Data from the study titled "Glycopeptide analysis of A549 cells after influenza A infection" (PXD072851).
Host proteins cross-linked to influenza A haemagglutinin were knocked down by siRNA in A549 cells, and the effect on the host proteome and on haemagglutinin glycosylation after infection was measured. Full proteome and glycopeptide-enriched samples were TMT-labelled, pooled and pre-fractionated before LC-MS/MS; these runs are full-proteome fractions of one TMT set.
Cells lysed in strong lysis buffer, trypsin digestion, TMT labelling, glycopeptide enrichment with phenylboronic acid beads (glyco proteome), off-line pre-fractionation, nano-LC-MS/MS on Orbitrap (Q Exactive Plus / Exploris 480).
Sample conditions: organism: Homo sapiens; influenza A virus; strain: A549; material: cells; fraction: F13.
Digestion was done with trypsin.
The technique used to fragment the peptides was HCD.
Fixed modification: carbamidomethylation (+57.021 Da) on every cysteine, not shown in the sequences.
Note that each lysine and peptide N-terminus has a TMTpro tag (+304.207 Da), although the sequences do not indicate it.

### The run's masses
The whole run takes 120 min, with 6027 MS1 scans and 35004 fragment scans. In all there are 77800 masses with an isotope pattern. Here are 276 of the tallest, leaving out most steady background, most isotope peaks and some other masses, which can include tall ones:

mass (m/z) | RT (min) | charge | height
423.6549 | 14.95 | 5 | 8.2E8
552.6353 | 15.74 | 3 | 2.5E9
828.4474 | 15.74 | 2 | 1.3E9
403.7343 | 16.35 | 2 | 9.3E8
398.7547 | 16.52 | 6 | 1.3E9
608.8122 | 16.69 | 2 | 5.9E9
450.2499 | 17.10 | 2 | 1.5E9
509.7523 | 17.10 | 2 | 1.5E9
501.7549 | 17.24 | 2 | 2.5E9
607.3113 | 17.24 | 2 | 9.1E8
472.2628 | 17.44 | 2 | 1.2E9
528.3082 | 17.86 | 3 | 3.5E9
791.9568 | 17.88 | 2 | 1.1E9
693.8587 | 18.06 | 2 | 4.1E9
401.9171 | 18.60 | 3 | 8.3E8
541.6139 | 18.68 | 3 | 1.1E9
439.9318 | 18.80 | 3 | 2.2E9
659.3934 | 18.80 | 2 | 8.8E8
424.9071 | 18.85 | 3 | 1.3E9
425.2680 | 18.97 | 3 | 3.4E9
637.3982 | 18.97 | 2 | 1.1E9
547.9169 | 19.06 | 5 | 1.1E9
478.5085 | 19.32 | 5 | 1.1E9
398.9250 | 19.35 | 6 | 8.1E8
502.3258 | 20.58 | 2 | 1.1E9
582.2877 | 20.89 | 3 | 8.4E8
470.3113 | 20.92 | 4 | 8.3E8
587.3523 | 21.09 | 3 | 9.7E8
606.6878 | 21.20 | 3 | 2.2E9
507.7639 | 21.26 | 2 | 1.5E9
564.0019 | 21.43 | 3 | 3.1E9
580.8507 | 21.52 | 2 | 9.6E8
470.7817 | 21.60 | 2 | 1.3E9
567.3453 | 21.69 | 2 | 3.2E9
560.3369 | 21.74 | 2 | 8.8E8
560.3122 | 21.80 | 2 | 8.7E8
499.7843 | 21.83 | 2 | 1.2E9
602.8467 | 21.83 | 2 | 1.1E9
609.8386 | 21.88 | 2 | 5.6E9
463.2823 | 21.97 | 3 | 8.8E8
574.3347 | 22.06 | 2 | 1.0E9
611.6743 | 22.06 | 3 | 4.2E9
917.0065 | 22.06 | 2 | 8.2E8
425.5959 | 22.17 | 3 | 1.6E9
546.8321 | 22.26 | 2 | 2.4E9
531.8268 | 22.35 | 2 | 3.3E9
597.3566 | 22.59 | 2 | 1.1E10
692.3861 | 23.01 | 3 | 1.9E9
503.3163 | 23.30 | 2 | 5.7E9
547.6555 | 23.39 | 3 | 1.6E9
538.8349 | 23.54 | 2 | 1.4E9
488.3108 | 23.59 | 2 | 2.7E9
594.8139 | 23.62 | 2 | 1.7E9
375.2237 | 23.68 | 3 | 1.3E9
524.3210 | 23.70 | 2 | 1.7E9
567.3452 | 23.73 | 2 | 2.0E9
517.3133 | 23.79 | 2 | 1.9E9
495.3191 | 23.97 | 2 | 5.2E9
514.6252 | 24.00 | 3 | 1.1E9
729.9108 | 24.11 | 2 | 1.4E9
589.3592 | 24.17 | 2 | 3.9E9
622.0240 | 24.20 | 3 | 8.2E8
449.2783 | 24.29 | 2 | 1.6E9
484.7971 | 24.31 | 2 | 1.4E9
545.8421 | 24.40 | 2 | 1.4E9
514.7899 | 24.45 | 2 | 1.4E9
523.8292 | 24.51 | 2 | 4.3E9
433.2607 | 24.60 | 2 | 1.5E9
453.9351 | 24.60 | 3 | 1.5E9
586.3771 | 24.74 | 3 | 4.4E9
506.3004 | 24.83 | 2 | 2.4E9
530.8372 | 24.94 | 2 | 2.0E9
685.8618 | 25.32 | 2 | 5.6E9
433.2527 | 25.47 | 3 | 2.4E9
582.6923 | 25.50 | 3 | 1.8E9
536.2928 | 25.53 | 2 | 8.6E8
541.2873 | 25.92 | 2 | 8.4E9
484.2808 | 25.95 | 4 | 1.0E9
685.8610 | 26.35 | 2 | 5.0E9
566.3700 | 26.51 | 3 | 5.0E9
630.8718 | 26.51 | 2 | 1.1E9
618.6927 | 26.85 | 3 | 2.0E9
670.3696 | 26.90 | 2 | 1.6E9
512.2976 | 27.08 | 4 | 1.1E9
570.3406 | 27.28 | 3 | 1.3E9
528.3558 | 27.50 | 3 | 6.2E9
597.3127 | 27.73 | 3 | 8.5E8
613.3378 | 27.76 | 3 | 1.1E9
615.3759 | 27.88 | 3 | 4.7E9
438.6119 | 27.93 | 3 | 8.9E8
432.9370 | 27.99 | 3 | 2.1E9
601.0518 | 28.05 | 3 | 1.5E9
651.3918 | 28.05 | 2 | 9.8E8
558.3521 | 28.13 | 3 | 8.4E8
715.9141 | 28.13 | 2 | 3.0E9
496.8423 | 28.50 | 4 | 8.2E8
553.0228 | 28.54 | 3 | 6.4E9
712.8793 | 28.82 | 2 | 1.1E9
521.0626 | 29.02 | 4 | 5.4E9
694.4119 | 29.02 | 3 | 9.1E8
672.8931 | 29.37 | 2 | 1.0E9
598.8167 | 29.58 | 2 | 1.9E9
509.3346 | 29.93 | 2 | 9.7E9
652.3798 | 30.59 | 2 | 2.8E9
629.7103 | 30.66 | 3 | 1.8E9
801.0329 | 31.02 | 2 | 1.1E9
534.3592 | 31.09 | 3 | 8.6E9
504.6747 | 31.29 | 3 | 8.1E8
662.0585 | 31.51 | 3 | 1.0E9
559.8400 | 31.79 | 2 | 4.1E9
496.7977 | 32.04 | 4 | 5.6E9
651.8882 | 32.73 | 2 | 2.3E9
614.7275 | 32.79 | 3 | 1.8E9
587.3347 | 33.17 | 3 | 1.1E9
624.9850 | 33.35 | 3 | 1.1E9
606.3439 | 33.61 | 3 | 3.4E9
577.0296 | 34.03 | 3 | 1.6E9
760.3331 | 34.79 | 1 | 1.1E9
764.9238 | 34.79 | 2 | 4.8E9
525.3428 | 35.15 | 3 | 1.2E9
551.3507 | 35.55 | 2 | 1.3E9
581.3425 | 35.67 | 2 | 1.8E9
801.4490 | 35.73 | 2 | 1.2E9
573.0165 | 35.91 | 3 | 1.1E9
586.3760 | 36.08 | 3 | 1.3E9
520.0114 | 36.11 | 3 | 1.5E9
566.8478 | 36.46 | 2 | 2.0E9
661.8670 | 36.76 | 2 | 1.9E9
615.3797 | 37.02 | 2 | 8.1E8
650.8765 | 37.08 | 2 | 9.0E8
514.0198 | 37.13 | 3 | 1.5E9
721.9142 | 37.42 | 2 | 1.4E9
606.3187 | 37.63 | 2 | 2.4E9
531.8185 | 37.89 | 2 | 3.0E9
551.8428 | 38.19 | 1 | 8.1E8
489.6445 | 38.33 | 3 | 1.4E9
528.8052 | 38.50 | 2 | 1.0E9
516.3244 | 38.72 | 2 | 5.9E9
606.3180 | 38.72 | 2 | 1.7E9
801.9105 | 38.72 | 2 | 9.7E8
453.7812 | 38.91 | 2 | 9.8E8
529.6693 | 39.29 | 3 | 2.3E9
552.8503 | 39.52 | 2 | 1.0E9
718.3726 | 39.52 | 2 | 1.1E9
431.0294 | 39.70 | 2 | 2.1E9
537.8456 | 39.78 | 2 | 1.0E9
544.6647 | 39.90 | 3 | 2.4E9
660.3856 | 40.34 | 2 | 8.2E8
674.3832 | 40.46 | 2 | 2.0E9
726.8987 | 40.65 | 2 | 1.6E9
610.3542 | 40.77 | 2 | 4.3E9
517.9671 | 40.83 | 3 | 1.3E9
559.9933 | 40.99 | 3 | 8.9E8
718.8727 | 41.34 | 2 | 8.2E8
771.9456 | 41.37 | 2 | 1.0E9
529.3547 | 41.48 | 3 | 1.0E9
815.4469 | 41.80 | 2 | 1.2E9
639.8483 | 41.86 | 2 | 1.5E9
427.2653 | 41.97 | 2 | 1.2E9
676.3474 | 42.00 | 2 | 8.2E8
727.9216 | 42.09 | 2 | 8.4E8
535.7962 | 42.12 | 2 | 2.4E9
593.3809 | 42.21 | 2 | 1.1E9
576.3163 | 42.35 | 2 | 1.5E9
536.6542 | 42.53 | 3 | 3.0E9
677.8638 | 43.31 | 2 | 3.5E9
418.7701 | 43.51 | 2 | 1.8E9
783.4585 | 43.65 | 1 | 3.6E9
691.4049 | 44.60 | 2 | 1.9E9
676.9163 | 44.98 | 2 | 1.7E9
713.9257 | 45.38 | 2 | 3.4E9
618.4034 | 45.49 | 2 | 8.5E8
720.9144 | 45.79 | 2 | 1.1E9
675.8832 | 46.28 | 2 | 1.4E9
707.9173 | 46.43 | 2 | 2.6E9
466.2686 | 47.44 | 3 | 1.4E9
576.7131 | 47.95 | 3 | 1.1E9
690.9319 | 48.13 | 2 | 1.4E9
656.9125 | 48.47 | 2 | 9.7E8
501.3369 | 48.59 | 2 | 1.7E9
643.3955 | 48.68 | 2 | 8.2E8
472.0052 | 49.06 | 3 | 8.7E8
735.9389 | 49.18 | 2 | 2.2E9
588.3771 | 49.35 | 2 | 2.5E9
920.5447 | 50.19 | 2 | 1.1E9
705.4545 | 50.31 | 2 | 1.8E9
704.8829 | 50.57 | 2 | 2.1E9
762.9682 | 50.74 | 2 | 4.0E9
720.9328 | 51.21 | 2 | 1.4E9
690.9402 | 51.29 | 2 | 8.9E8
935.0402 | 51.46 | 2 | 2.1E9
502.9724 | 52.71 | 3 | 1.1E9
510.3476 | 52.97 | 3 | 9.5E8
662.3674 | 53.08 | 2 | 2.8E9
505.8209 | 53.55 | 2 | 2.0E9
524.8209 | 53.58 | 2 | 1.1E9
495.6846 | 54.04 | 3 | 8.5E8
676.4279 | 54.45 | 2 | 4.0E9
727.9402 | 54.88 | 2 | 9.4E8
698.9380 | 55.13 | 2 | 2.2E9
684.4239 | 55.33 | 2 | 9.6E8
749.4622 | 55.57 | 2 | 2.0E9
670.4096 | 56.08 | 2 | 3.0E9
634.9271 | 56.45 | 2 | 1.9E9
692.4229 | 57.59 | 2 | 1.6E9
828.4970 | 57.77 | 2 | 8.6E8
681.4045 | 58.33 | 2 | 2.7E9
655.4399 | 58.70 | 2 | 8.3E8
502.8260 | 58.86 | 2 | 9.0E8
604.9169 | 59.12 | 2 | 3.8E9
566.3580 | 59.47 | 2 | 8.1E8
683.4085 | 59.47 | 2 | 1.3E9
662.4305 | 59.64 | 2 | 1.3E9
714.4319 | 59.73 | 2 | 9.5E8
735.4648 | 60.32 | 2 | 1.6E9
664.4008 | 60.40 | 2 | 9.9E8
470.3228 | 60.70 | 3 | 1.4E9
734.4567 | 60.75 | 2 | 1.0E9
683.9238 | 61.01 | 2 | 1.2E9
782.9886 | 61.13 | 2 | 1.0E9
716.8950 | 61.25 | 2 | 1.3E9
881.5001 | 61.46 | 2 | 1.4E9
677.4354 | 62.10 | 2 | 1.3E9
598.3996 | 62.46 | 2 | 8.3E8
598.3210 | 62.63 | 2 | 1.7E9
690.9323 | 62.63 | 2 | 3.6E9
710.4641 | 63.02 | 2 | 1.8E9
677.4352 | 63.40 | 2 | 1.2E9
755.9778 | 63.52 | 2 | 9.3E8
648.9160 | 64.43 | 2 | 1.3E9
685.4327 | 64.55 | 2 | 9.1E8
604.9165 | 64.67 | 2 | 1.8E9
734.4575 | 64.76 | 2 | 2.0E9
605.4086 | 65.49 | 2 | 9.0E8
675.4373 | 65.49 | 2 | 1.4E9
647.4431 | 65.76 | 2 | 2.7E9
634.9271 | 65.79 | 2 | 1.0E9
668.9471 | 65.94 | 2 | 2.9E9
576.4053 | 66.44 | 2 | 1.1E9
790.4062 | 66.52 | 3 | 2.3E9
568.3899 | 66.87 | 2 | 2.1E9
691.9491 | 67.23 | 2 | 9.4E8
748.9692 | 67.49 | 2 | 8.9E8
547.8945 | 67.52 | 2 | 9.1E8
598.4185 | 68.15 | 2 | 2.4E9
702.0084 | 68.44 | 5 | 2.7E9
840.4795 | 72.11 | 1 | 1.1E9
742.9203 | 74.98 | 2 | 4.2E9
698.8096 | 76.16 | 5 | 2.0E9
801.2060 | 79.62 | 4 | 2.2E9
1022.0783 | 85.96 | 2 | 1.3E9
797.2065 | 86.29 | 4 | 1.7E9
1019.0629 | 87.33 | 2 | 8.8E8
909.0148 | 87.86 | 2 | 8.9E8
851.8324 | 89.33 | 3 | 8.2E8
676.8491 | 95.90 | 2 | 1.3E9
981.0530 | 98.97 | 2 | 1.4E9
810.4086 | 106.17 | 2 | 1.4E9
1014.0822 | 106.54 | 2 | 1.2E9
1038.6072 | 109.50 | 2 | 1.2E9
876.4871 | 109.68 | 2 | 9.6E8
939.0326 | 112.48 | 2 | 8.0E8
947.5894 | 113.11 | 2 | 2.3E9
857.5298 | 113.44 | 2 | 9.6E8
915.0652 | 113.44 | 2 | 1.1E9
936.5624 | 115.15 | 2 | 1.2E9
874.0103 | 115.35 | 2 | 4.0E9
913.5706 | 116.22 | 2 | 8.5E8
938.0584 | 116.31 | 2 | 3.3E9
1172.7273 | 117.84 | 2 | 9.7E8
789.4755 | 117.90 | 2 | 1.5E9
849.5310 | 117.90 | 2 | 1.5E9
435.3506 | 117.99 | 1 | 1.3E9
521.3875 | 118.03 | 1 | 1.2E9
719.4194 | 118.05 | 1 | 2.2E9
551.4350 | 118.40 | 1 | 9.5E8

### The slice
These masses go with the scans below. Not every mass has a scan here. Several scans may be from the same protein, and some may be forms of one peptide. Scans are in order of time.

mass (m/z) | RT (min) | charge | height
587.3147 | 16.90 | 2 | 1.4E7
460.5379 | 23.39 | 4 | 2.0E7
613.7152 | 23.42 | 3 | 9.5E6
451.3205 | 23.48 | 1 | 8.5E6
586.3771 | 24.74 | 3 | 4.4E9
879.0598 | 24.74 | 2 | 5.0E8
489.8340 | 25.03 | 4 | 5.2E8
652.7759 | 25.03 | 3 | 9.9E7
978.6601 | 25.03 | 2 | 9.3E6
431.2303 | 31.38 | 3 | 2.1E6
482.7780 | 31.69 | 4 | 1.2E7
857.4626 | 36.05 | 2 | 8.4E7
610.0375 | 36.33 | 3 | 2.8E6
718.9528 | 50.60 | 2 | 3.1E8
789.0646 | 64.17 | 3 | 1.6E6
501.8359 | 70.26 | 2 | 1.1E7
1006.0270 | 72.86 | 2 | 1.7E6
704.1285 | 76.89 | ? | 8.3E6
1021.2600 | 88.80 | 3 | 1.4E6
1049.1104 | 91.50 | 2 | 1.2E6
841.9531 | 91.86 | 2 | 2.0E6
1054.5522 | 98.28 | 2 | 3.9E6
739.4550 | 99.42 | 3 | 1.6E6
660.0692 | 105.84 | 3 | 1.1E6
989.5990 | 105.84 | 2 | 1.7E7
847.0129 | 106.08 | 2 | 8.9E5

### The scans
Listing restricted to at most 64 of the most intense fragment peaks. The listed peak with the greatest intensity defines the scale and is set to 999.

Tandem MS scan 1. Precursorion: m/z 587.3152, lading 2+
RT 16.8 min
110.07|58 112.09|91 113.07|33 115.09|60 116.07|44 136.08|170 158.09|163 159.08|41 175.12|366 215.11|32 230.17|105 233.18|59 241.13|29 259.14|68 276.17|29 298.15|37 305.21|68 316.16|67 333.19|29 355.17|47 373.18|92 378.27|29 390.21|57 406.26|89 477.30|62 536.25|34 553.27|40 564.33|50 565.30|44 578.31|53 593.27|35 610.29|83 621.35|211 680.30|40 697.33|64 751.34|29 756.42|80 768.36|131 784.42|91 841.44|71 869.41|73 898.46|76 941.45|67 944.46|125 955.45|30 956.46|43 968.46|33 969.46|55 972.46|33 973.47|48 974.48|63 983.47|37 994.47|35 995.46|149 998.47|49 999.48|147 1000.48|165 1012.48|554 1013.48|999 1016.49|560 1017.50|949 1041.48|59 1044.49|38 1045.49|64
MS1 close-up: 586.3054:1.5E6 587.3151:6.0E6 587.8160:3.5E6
Likeliest peptide: TASGYGGTR, probability 99%
Annotation: immonium R-NH3 (112.09), immonium Y (136.08), y1-NH3 (158.09), y1 (175.12), y2-NH3 (259.14), y2 (276.17), whole tag (305.21), y3-NH3 (316.16), y3 (333.19), y4-NH3 (373.18), a1 (378.27), y4 (390.21), b1 (406.26), b2 (477.30), y5-NH3 (536.25), y5 (553.27), b3 (564.33), prec-H2O^2+ (578.31), y6-NH3 (593.27), y6 (610.29), b4 (621.35), y7-NH3 (680.30), y7 (697.33), y8-NH3 (751.34), a5 (756.42), y8 (768.36), b5 (784.42), b6 (841.44), b7 (898.46)

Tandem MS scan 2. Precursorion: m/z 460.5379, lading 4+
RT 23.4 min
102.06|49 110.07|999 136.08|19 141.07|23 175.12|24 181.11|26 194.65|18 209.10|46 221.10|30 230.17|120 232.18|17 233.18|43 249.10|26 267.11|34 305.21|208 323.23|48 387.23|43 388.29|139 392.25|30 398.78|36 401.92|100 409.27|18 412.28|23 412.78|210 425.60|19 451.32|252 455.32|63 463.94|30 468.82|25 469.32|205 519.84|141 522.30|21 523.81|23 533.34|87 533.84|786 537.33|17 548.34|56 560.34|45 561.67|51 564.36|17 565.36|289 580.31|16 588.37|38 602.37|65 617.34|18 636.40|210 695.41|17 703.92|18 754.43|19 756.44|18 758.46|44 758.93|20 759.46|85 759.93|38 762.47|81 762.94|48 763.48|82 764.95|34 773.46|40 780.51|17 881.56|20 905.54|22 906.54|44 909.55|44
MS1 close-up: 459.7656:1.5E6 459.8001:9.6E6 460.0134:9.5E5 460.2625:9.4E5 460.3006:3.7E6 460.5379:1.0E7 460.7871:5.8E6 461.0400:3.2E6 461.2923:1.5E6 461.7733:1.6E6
Likeliest peptide: SKLEHANK, probability 99%
Annotation: immonium E (102.06), immonium H (110.07), HA-CO internal (181.11), HA internal (209.10), EH-H2O internal (249.10), EH internal (267.11), whole tag (305.21), y4^2+ (387.23), b1 (392.25), b5^3+ (401.92), b2^2+ (412.78), b6^3+ (425.60), y1 (451.32), b3^2+ (469.32), b4^2+ (533.84), y2-NH3 (548.34), y2 (565.36), b5^2+ (602.37), y3 (636.40), y4-NH3 (756.44), y4 (773.46)

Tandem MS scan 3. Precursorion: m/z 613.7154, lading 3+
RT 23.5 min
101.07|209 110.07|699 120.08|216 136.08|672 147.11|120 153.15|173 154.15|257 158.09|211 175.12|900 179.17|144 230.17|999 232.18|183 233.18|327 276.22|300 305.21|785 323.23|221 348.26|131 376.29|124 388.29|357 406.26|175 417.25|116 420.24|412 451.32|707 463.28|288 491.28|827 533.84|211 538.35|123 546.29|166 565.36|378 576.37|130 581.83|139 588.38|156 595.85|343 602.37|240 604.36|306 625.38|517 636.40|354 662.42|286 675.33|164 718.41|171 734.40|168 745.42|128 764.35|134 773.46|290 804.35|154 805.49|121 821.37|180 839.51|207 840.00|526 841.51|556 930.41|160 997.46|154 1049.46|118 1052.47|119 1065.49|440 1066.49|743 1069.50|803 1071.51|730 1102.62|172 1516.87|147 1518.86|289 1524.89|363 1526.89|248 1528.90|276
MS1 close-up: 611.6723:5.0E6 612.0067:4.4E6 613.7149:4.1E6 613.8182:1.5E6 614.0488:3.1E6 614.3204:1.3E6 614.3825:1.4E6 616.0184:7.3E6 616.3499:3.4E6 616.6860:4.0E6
The same neutral mass as scan 2, at another charge and at about the same time. Recurring here: scan 2's b4^2+, b5^2+, y1, y2, y3 and y4.
Likeliest peptide: SKLEHANK, probability 90%
Annotation: immonium H (110.07), whole tag (305.21), y1 (451.32), b4^2+ (533.84), y2 (565.36), b5^2+ (602.37), y3 (636.40), y4 (773.46)

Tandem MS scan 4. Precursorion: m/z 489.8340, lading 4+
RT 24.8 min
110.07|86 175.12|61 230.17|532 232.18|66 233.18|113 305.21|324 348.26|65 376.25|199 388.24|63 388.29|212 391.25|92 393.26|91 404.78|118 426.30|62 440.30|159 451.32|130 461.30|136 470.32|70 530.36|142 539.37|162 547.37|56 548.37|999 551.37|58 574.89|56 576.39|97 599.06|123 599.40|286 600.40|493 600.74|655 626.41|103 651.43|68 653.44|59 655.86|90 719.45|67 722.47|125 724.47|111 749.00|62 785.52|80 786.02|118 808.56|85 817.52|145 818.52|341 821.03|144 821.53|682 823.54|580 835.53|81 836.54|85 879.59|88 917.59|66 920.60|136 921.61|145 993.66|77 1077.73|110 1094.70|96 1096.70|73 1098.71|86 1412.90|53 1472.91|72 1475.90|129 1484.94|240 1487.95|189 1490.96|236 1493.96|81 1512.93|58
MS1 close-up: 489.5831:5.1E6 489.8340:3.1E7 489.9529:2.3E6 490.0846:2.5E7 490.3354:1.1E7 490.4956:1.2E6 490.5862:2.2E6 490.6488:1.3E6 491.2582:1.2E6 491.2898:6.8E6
Likeliest peptide: AKAPKPK, probability 99%
Annotation: whole tag (305.21), a1 (348.26), b1 (376.25), b2^2+ (404.78), b3^2+ (440.30), y1 (451.32), b5^3+ (470.32), y2-H2O (530.36), y4^2+ (539.37), y2 (548.37), y5^2+ (574.89), b2 (808.56), b3 (879.59), y4 (1077.73)

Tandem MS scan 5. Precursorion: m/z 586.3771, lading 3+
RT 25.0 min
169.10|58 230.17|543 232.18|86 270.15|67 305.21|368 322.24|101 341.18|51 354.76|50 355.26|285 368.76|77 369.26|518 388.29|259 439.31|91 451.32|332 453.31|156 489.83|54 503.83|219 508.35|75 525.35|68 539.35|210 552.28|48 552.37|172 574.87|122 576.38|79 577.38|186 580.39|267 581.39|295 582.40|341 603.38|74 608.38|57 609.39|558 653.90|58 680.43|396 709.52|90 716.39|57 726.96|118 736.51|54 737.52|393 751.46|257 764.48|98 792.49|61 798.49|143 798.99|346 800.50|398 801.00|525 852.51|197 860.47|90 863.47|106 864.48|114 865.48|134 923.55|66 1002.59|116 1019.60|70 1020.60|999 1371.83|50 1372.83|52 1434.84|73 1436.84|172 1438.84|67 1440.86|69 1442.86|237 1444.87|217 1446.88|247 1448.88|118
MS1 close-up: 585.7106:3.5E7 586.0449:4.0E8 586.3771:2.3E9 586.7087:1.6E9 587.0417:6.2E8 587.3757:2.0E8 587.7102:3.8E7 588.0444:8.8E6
Likeliest peptide: KPATAAGTK, probability 99%
Annotation: PA internal (169.10), PAT internal (270.15), whole tag (305.21), PATA internal (341.18), b1^2+ (369.26), y1 (451.32), b3^2+ (453.31), b4^2+ (503.83), b5^2+ (539.35), y2 (552.37), b6^2+ (574.87), b7^2+ (603.38), y3 (609.39), b8^2+ (653.90), y4 (680.43), a1 (709.52), b1 (737.52), y5 (751.46), y6 (852.51), y7 (923.55), y8-H2O (1002.59), y8 (1020.60)

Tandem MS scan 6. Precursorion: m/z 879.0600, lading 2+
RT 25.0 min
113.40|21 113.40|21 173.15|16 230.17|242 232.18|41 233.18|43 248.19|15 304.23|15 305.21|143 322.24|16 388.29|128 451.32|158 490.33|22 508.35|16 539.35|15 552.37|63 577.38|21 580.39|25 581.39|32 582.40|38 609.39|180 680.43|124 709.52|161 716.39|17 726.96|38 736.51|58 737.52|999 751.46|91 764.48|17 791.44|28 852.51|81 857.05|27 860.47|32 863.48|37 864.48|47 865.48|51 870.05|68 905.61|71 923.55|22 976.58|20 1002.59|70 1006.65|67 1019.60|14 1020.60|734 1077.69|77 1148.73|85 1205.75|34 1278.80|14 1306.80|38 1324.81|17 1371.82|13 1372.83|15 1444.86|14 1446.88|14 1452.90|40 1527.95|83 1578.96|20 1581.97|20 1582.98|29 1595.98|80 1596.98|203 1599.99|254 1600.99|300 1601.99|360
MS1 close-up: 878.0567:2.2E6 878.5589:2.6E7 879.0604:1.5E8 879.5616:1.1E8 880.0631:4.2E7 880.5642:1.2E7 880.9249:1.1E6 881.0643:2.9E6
The same neutral mass as scan 5, in a different charge state and at about the same time. Shared peaks include that scan's y1, y2, y3, y4, y5, y6, y7 and y8.
Likeliest peptide: KPATAAGTK, probability 99%
Annotation: whole tag (305.21), y1 (451.32), b5^2+ (539.35), y2 (552.37), y3 (609.39), y4 (680.43), a1 (709.52), b1 (737.52), y5 (751.46), y6 (852.51), prec-H2O^2+ (870.05), b3 (905.61), y7 (923.55), y8-H2O (1002.59), b4 (1006.65), y8 (1020.60), b5 (1077.69), b6 (1148.73), b7 (1205.75), a8 (1278.80), b8 (1306.80)

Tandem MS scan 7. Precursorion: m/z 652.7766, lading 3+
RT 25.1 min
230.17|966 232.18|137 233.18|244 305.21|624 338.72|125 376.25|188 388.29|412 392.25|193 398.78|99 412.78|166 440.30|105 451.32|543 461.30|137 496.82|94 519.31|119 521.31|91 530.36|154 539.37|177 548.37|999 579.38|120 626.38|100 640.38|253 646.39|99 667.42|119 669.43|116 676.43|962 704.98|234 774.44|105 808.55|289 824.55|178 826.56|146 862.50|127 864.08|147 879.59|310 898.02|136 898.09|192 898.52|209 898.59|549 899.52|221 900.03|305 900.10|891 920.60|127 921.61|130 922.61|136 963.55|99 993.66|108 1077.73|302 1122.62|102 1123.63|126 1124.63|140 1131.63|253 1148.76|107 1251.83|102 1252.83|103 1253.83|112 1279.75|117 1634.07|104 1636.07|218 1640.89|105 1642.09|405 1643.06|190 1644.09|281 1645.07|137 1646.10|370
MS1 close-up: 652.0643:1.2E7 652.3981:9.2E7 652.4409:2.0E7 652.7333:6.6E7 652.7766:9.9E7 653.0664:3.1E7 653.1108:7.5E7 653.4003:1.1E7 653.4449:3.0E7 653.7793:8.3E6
Same neutral mass as scan 4, in a different charge state and at about the same time. The peaks in common include that scan's b1, b2, b3, b3^2+, y1, y2, y4 and y4^2+.
Likeliest peptide: AKAPKPK, probability 99%
Annotation: whole tag (305.21), b1 (376.25), b3^2+ (440.30), y1 (451.32), y2-H2O (530.36), y4^2+ (539.37), y2 (548.37), b5^2+ (704.98), b2 (808.55), b3 (879.59), y4 (1077.73), y5 (1148.76)
Probable co-eluting peptide: SKPATGEPQK (3+, m/z 652.40): y2 (579.38), y3 (676.43), b2 (824.55), y5 (862.50), y6 (963.55), y8 (1131.63), b7 (1279.75)

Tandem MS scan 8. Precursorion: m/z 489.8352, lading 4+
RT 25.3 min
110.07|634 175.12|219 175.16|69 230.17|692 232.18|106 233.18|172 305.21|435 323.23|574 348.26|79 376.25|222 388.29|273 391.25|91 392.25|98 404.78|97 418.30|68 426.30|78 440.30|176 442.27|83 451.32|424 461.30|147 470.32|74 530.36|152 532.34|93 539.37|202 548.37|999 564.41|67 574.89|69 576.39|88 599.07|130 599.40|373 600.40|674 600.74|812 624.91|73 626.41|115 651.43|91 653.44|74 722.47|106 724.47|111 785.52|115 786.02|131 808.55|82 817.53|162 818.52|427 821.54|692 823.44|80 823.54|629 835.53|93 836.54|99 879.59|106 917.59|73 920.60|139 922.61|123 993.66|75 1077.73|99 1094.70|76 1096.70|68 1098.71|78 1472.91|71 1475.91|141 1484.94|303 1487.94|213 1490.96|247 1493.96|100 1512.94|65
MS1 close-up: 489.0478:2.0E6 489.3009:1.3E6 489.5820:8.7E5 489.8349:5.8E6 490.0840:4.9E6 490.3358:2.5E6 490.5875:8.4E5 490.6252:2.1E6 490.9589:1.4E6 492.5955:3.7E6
The same neutral mass as scan 7, at another charge and at about the same time. Shared peaks include that scan's b1, b2, b3, b3^2+, y1, y2, y4 and y4^2+.
Likeliest peptide: AKAPKPK, probability 99%
Annotation: whole tag (305.21), a1 (348.26), b1 (376.25), b2^2+ (404.78), b3^2+ (440.30), y1 (451.32), b5^3+ (470.32), y2-H2O (530.36), y4^2+ (539.37), y2 (548.37), y5^2+ (574.89), b2 (808.55), b3 (879.59), y4 (1077.73)

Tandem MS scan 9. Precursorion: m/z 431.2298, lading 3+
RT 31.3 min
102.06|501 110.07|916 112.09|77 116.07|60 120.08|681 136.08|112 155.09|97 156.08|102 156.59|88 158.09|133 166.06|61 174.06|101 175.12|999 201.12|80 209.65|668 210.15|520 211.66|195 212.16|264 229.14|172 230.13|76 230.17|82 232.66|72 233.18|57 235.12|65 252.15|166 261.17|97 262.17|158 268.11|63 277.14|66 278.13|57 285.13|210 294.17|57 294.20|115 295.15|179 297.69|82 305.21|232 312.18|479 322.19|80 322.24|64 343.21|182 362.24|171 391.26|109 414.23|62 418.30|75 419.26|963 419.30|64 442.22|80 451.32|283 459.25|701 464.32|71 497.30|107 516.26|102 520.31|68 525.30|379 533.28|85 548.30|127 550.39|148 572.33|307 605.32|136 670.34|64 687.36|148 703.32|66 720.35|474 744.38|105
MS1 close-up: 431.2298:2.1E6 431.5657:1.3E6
Likeliest peptide: NEGDLFHR, probability 99%
Annotation: immonium E (102.06), immonium H (110.07), immonium R-NH3 (112.09), immonium F (120.08), y2^2+ (156.59), y1-NH3 (158.09), y1 (175.12), y3^2+ (230.13), FH internal (285.13), y2-H2O (294.17), y2-NH3 (295.15), whole tag (305.21), y2 (312.18), a1 (391.26), b1 (419.26), y3-NH3 (442.22), y3 (459.25), a2 (520.31), b2 (548.30), y4 (572.33), b3 (605.32), y5 (687.36), b4-NH3 (703.32), b4 (720.35), y6 (744.38)

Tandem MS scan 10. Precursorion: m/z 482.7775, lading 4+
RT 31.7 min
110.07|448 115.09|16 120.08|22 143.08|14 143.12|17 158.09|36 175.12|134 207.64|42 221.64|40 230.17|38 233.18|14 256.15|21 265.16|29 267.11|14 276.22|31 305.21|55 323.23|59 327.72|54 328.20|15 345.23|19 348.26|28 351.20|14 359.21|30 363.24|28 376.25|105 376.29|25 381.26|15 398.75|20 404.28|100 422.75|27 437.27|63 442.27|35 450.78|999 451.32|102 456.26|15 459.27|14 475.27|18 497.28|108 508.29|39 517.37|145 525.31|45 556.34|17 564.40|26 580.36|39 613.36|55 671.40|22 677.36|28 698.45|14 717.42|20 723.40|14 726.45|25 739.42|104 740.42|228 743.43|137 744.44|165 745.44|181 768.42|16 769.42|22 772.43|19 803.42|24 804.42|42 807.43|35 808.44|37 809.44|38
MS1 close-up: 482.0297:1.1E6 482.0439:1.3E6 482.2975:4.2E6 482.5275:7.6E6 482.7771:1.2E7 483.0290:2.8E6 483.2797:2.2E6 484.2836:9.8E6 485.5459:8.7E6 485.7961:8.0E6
Likeliest peptide: VLHAAASAGEHEK, probability 99%
Annotation: immonium H (110.07), whole tag (305.21), b3^2+ (327.72), y3^2+ (359.21), b4^2+ (363.24), a1 (376.29), b5^2+ (398.75), b1 (404.28), y1 (451.32), b2 (517.37), y2 (580.36), y3 (717.42)

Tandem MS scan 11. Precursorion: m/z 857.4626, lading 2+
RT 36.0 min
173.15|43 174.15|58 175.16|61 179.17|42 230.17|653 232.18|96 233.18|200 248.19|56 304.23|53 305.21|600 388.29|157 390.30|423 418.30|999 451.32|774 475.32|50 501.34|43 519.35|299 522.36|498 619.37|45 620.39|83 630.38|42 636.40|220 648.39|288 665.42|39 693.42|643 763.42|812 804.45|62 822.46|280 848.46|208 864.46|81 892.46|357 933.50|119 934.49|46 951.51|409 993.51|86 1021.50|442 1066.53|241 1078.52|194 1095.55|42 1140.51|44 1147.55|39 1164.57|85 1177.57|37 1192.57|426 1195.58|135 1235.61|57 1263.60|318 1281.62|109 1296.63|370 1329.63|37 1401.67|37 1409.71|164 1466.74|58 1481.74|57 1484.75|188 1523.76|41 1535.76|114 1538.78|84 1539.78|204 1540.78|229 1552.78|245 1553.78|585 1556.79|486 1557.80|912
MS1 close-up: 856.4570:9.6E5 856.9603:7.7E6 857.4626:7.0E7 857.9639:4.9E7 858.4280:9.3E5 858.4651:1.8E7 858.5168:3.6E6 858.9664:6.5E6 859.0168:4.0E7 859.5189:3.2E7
Likeliest peptide: LTEDEEGNAK, probability 99%
Annotation: whole tag (305.21), a1 (390.30), b1 (418.30), y1 (451.32), b2-H2O (501.34), b2 (519.35), y2 (522.36), y3-NH3 (619.37), a3 (620.39), b3-H2O (630.38), y3 (636.40), b3 (648.39), y4 (693.42), b4 (763.42), y5-H2O (804.45), y5 (822.46), prec-H2O^2+ (848.46), a5 (864.46), b5 (892.46), y6-H2O (933.50), y6-NH3 (934.49), y6 (951.51), a6 (993.51), b6 (1021.50), y7 (1066.53), b7 (1078.52), a8 (1164.57), y8-H2O (1177.57), b8 (1192.57), y8 (1195.58), a9 (1235.61), b9 (1263.60), y9 (1296.63)

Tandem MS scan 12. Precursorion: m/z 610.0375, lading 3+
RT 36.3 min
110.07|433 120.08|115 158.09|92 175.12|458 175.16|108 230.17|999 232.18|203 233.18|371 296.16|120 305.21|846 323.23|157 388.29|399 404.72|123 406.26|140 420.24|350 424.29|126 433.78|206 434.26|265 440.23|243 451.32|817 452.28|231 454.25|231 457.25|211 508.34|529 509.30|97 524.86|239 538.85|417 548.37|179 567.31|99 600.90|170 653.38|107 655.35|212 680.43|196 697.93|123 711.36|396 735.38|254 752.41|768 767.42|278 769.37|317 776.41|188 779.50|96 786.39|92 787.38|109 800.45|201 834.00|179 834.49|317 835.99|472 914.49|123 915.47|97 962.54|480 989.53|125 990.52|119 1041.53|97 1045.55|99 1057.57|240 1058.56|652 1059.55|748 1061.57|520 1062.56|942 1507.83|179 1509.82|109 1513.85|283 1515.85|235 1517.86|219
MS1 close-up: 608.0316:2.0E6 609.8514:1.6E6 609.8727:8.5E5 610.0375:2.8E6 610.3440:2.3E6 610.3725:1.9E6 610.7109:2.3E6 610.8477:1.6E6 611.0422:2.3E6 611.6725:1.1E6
Likeliest peptide: EKPLPPTPGQR, probability 99%
Annotation: y1-NH3 (158.09), y1 (175.12), PPT internal (296.16), whole tag (305.21), a1 (406.26), b2^2+ (433.78), b1 (434.26), y4-NH3 (440.23), y4 (457.25), b4^2+ (538.85), y6 (655.35), y10^2+ (697.93), y7-NH3 (735.38), y7 (752.41), y9 (962.54)

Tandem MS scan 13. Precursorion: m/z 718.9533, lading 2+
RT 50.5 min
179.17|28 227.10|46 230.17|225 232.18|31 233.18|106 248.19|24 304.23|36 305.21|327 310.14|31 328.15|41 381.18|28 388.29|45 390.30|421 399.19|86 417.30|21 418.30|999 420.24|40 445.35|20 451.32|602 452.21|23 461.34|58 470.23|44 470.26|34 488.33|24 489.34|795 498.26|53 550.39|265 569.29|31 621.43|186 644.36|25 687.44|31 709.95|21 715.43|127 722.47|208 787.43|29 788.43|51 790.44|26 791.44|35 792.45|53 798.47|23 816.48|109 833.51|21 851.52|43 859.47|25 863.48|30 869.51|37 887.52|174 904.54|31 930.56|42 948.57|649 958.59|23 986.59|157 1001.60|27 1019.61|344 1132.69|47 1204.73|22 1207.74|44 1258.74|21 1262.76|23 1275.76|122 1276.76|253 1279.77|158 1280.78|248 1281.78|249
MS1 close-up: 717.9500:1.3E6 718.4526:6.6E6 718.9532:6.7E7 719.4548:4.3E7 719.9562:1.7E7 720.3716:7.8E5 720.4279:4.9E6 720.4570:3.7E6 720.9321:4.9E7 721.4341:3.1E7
Likeliest peptide: IAPETAVK, probability 99%
Annotation: PE internal (227.10), whole tag (305.21), PET-H2O internal (310.14), PET internal (328.15), a1 (390.30), APET internal (399.19), b1 (418.30), y1 (451.32), a2 (461.34), b2 (489.34), PETAV internal (498.26), y2 (550.39), y3 (621.43), a4 (687.44), prec-H2O^2+ (709.95), b4 (715.43), y4 (722.47), b5-H2O (798.47), b5 (816.48), y5-H2O (833.51), y5 (851.52), b6-H2O (869.51), b6 (887.52), y6-H2O (930.56), y6 (948.57), a7 (958.59), b7 (986.59), y7-H2O (1001.60), y7 (1019.61)

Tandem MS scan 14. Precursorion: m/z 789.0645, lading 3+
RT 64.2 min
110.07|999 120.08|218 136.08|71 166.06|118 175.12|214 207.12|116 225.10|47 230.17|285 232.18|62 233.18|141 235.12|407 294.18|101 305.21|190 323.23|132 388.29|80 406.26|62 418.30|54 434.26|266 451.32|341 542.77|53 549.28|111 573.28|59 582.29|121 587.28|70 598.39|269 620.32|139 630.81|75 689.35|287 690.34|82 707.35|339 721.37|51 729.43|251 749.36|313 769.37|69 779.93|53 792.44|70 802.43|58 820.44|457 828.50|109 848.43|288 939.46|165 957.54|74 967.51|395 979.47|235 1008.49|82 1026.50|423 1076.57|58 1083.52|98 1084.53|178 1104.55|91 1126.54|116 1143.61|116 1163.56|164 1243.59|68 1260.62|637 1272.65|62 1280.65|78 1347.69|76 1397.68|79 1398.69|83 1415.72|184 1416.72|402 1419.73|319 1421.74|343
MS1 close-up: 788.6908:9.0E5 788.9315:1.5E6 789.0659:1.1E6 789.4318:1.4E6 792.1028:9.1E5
Likeliest peptide: EDGTIFHPHSGLCLSAYR picked at isotope +1, probability 99%
Annotation: immonium H (110.07), immonium F (120.08), immonium Y (136.08), y1 (175.12), HP-CO internal (207.12), HS internal (225.10), HP internal (235.12), whole tag (305.21), a1 (406.26), b1 (434.26), b2 (549.28), y10-H2O^2+ (573.28), y10^2+ (582.29), y11^2+ (630.81), y12-H2O^2+ (690.34), b4 (707.35), y6 (769.37), a5 (792.44), b5-H2O (802.43), b5 (820.44), y8 (939.46), b6 (967.51), y9-H2O (1008.49), y9 (1026.50), y10 (1163.56), y11-NH3 (1243.59), y11 (1260.62), y12 (1397.68), y12 iso1 (1398.69)

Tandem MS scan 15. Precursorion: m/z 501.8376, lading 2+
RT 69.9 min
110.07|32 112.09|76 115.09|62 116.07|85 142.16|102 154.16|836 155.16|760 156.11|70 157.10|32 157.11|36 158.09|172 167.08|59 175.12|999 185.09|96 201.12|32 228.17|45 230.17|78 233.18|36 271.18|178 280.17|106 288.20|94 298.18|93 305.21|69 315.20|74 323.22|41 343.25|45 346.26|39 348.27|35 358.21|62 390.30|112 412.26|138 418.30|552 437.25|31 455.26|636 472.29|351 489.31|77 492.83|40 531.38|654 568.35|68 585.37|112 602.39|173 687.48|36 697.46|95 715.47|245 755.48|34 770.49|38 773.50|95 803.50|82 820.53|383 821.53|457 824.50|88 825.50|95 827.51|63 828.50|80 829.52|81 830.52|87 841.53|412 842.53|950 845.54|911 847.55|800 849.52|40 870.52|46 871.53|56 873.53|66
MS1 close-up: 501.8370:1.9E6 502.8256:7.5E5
Likeliest peptide: no peptide assigned

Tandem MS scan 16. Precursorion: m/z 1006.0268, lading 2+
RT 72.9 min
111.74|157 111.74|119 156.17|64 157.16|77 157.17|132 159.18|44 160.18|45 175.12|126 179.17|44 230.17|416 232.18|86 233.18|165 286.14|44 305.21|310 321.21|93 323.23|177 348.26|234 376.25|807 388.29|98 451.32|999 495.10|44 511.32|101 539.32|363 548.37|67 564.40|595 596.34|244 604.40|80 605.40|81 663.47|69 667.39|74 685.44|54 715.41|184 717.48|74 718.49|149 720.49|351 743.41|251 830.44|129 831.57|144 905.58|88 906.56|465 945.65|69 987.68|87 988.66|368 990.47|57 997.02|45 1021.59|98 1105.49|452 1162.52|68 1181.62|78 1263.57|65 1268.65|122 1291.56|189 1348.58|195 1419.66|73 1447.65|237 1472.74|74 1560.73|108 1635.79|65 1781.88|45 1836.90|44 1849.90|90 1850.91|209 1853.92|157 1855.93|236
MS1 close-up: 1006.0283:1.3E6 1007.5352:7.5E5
Likeliest peptide: AYGFSCDGEGVLK, probability 99%
Annotation: EGV internal (286.14), whole tag (305.21), a1 (348.26), b1 (376.25), y1 (451.32), a2 (511.32), b2 (539.32), y2 (564.40), b3 (596.34), y3 (663.47), a4 (715.41), y4 (720.49), b4 (743.41), b5 (830.44), y6 (906.56), b6 (990.47), prec-H2O^2+ (997.02), y7 (1021.59), b7 (1105.49), b8 (1162.52), y8 (1181.62), a9 (1263.57), y9 (1268.65), b9 (1291.56), b10 (1348.58), a11 (1419.66), b11 (1447.65), y11 (1472.74), b12 (1560.73), y12 (1635.79)

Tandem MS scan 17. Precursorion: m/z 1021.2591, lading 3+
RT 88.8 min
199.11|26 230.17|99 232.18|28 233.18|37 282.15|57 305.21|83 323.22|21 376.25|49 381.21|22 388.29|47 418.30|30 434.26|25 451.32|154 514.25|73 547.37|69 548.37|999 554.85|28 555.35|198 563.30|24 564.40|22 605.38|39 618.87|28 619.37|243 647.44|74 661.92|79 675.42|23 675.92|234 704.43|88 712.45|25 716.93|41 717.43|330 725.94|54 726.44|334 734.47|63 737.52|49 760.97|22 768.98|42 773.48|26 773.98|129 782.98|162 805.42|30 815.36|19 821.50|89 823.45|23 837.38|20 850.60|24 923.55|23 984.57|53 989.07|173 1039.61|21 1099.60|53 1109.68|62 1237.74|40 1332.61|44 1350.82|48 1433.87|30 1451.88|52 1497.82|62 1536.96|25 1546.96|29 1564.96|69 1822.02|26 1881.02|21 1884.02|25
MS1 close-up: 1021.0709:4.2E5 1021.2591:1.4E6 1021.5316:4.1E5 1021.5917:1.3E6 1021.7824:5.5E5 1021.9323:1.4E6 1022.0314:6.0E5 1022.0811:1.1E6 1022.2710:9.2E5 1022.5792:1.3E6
Likeliest peptide: KLSGDQITLPTTVDYSSVPK, probability 99%
Annotation: PT internal (199.11), whole tag (305.21), y1 (451.32), PTTVD internal (514.25), y2 (548.37), b5^2+ (555.35), b6^2+ (619.37), y3 (647.44), b7^2+ (675.92), b8^2+ (726.44), y4 (734.47), b1 (737.52), b9-H2O^2+ (773.98), b9^2+ (782.98), y5 (821.50), b2 (850.60), b12-H2O^2+ (923.55), y6 (984.57), b14^2+ (1039.61), y7 (1099.60), b5 (1109.68), b6 (1237.74), b7 (1350.82), b8-H2O (1433.87), b8 (1451.88), y11 (1497.82), a9 (1536.96), b9 (1564.96)

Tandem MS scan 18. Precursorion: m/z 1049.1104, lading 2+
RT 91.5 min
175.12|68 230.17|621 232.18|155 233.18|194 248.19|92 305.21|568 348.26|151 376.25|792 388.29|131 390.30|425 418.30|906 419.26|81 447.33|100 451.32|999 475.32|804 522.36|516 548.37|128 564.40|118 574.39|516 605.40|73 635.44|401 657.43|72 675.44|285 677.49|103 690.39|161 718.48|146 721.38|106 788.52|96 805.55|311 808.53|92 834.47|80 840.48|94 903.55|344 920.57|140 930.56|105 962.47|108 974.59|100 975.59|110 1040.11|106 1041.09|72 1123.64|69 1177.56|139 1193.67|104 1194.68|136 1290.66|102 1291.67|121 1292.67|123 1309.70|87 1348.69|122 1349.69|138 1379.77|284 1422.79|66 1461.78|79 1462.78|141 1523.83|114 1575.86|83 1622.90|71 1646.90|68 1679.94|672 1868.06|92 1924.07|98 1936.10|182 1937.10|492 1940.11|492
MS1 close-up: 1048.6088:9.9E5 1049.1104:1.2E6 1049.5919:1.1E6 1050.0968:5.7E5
Likeliest peptide: AVVTLDASDDGILAK picked at isotope +1, probability 99%
Annotation: whole tag (305.21), a1 (348.26), b1 (376.25), a2 (447.33), y1 (451.32), b2 (475.32), y2 (522.36), b3 (574.39), y3 (635.44), b4-H2O (657.43), b4 (675.44), b5 (788.52), y5 (805.55), b6 (903.55), y6 (920.57), b7 (974.59), b7 iso1 (975.59), y9 (1193.67), y9 iso1 (1194.68), b10 (1291.67), b10 iso1 (1292.67), b11 (1348.69), b11 iso1 (1349.69), b12 (1461.78), b12 iso1 (1462.78)

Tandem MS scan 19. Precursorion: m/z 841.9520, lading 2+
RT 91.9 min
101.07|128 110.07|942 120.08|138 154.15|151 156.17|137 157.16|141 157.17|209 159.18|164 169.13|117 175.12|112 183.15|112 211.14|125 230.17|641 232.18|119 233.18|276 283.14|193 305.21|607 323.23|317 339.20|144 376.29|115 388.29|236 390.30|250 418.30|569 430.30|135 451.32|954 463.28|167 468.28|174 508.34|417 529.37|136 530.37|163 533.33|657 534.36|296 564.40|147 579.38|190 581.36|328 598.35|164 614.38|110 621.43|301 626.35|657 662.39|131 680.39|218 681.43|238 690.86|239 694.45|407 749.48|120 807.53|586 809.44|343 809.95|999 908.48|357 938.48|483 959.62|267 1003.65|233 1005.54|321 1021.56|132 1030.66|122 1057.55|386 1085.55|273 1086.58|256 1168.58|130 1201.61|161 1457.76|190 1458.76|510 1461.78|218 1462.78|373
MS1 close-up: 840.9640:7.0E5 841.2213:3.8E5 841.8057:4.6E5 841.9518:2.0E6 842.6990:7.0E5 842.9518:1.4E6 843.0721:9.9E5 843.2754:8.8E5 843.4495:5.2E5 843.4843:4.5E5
Likeliest peptide: LDFEEFM[+15.9949]K, probability 99%
Annotation: immonium F (120.08), whole tag (305.21), a1 (390.30), b1 (418.30), y1 (451.32), b2 (533.33), y2-CH4SO (534.36), y2 (598.35), b3 (680.39), y3-CH4SO (681.43), b4 (809.44), prec-CH4SO^2+ (809.95), b5 (938.48), a6 (1057.55), b6 (1085.55), y6-CH4SO (1086.58), b7-CH4SO (1168.58), y7-CH4SO (1201.61)

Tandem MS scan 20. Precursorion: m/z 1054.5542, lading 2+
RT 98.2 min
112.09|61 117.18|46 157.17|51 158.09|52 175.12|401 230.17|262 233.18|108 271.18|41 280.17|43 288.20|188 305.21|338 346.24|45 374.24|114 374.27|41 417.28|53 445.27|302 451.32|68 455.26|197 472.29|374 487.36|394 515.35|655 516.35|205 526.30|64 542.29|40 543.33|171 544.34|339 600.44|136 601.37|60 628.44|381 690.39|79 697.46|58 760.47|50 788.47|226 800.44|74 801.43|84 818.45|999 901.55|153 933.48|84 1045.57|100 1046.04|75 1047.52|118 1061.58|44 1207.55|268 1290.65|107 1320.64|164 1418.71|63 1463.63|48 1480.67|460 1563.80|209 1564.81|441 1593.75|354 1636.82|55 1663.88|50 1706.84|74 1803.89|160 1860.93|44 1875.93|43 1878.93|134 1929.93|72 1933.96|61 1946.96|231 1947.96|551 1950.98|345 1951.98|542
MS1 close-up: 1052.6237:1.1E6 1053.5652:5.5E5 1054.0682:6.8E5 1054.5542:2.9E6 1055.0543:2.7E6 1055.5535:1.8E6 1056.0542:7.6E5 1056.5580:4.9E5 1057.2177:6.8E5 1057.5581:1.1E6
Likeliest peptide: PIICICNDQFAPSLR, probability 99%
Annotation: immonium R-NH3 (112.09), y1-NH3 (158.09), y1 (175.12), y2-NH3 (271.18), y2 (288.20), whole tag (305.21), a1 (374.27), y4-NH3 (455.26), y4 (472.29), a2 (487.36), b2 (515.35), y5-NH3 (526.30), y5 (543.33), a3 (600.44), b3 (628.44), y6 (690.39), a4 (760.47), b4 (788.47), y7-H2O (800.44), y7-NH3 (801.43), y7 (818.45), b5 (901.55), y8 (933.48), prec-NH3^2+ (1046.04), y9 (1047.52), b6 (1061.58), y10 (1207.55), b8 (1290.65), y11 (1320.64), b9 (1418.71), y12-NH3 (1463.63), y12 (1480.67), y13 (1593.75), b11 (1636.82), y14 (1706.84), b13-NH3 (1803.89)

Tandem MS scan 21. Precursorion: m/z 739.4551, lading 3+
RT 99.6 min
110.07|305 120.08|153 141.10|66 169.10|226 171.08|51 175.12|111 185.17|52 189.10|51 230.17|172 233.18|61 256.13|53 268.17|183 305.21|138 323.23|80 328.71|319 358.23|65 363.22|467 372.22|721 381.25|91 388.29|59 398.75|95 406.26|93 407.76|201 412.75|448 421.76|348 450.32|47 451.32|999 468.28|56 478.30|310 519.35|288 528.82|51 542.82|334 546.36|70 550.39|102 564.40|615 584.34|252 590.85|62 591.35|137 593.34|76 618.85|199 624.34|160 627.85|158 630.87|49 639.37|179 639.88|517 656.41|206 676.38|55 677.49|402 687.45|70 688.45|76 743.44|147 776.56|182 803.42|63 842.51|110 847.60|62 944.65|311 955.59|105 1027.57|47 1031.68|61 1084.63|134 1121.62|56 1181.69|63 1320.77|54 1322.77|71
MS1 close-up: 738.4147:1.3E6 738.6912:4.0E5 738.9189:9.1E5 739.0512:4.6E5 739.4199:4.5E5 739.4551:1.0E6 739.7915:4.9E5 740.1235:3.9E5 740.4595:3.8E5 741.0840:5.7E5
Likeliest peptide: TIHSVLETSPAVLLK, probability 99%
Annotation: immonium H (110.07), PA-CO internal (141.10), PA internal (169.10), SPA internal (256.13), PAV internal (268.17), whole tag (305.21), b3^2+ (328.71), b4-H2O^2+ (363.22), b4^2+ (372.22), PAVL internal (381.25), b1 (406.26), b5-H2O^2+ (412.75), b5^2+ (421.76), y1 (451.32), b6^2+ (478.30), b2 (519.35), b7^2+ (542.82), y2 (564.40), b8-H2O^2+ (584.34), b8^2+ (593.34), b9-H2O^2+ (627.85), b3 (656.41), b10-H2O^2+ (676.38), y3 (677.49), b4 (743.44), y4 (776.56), b5 (842.51), y5 (847.60), y6 (944.65), b6 (955.59), y7 (1031.68), b7 (1084.63)

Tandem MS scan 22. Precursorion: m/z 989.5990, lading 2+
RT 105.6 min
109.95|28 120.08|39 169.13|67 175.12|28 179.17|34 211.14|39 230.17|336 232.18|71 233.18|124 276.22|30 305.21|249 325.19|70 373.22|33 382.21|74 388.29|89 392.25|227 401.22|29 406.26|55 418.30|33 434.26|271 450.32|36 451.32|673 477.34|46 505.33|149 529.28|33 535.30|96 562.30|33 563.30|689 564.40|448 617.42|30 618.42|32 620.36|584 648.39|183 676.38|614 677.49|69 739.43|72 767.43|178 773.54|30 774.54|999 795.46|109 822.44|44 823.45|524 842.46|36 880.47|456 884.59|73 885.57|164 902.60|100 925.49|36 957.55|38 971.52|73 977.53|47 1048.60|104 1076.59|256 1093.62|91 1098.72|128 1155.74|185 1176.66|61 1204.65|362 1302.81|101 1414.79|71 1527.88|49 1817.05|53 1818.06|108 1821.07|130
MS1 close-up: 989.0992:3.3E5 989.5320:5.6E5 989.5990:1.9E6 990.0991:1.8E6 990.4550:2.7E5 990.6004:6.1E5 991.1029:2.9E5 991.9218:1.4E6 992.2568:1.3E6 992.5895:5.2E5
Likeliest peptide: EEIFGPVQPILK, probability 99%
Annotation: immonium F (120.08), PI internal (211.14), whole tag (305.21), PVQ internal (325.19), GPVQ internal (382.21), FGPV internal (401.22), a1 (406.26), b1 (434.26), y1 (451.32), a2 (535.30), b2 (563.30), y2 (564.40), a3 (648.39), b3 (676.38), y3 (677.49), y4 (774.54), a4 (795.46), b4 (823.45), b5 (880.47), y5-NH3 (885.57), y5 (902.60), b6 (977.53), a7 (1048.60), b7 (1076.59), y7 (1098.72), y8 (1155.74), a8 (1176.66), b8 (1204.65), y9 (1302.81), b10 (1414.79), b11 (1527.88)

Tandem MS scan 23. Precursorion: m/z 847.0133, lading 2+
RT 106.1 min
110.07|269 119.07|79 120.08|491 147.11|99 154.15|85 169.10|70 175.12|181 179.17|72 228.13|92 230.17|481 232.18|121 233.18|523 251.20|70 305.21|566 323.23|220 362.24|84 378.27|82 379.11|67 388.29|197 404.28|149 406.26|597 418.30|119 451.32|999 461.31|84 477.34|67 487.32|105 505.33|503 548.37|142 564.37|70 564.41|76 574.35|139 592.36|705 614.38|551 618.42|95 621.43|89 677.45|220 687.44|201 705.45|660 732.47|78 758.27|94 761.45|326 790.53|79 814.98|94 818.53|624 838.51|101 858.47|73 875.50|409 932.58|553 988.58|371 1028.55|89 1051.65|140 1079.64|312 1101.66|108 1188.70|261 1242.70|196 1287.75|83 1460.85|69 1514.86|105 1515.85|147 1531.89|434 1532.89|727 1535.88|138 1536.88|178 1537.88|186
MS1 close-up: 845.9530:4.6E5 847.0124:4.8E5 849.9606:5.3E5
Likeliest peptide: TVSLLNFYK, probability 99%
Annotation: immonium F (120.08), LN internal (228.13), whole tag (305.21), a1 (378.27), b1 (406.26), y1 (451.32), a2 (477.34), b2-H2O (487.32), b2 (505.33), a3 (564.37), b3-H2O (574.35), b3 (592.36), y2 (614.38), a4 (677.45), b4-H2O (687.44), b4 (705.45), y3 (761.45), b5 (818.53), prec-NH3^2+ (838.51), y4-NH3 (858.47), y4 (875.50), b6 (932.58), y5 (988.58), a7 (1051.65), b7 (1079.64), y6 (1101.66), y7 (1188.70), b8 (1242.70)

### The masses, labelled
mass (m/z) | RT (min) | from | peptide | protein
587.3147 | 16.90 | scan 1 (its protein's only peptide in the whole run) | TASGYGGTR | SARAF (rests on one peptide)
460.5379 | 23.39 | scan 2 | SKLEHANK | CLIP1
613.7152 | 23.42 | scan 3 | SKLEHANK | CLIP1
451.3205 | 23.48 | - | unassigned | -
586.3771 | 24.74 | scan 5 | KPATAAGTK | H1-3
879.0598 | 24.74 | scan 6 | KPATAAGTK | H1-3
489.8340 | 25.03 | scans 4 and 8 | AKAPKPK | H1-3
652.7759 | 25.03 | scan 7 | AKAPKPK | H1-3
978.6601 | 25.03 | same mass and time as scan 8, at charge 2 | AKAPKPK | H1-3
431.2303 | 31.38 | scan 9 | NEGDLFHR | DOCK4
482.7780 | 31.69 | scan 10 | VLHAAASAGEHEK | CHTF18
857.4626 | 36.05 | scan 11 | LTEDEEGNAK | PDHX
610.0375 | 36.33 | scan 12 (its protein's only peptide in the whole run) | EKPLPPTPGQR | WIPF2 (rests on one peptide)
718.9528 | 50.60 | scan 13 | IAPETAVK | SLC25A24
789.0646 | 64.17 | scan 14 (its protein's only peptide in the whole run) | EDGTIFHPHSGLCLSAYR picked at isotope +1 | GALNT4 (rests on one peptide)
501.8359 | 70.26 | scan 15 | unassigned | -
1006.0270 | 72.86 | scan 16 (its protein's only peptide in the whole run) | AYGFSCDGEGVLK | C12orf57 (rests on one peptide)
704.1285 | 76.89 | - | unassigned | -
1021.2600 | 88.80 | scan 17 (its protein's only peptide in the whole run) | KLSGDQITLPTTVDYSSVPK | EBAG9 (rests on one peptide)
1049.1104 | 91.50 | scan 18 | AVVTLDASDDGILAK picked at isotope +1 | PDHX
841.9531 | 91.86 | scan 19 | LDFEEFM[+15.9949]K | SLC25A24
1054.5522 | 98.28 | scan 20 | PIICICNDQFAPSLR | CHTF18
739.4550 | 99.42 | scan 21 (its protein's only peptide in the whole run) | TIHSVLETSPAVLLK | GALNT4 (rests on one peptide)
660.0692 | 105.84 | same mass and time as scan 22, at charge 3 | EEIFGPVQPILK | ALDH1A3
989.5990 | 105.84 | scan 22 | EEIFGPVQPILK | ALDH1A3
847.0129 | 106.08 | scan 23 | TVSLLNFYK | DOCK4

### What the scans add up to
- Scans 4, 5, 6, 7 and 8: 2 peptides of Histone H1.3 (H1-3, P16402). These scans cover residues 161-169 and 193-199 of its 221 residues.
- Scans 9 and 23: 2 peptides of Dedicator of cytokinesis protein 4 (DOCK4, Q8N1I0). These scans cover residues 107-114 and 1182-1190 of its 1966 residues.
- Scans 10 and 20: 2 peptides of Chromosome transmission fidelity protein 18 homolog (CHTF18, Q8WVB6). These scans cover residues 485-499 and 635-647 of its 975 residues.
- Scans 11 and 18: 2 peptides of Pyruvate dehydrogenase protein X component, mitochondrial (PDHX, O00330). These scans cover residues 98-112 and 451-460 of its 501 residues.
- Scans 13 and 19: 2 peptides of Mitochondrial adenyl nucleotide antiporter SLC25A24 (SLC25A24, Q6NUK1). These scans cover residues 75-82 and 261-268 of its 477 residues.
- Scans 14 and 21: 2 peptides of Polypeptide N-acetylgalactosaminyltransferase 4 (GALNT4, Q8N4A0). These scans cover residues 154-168 and 535-552 of its 578 residues.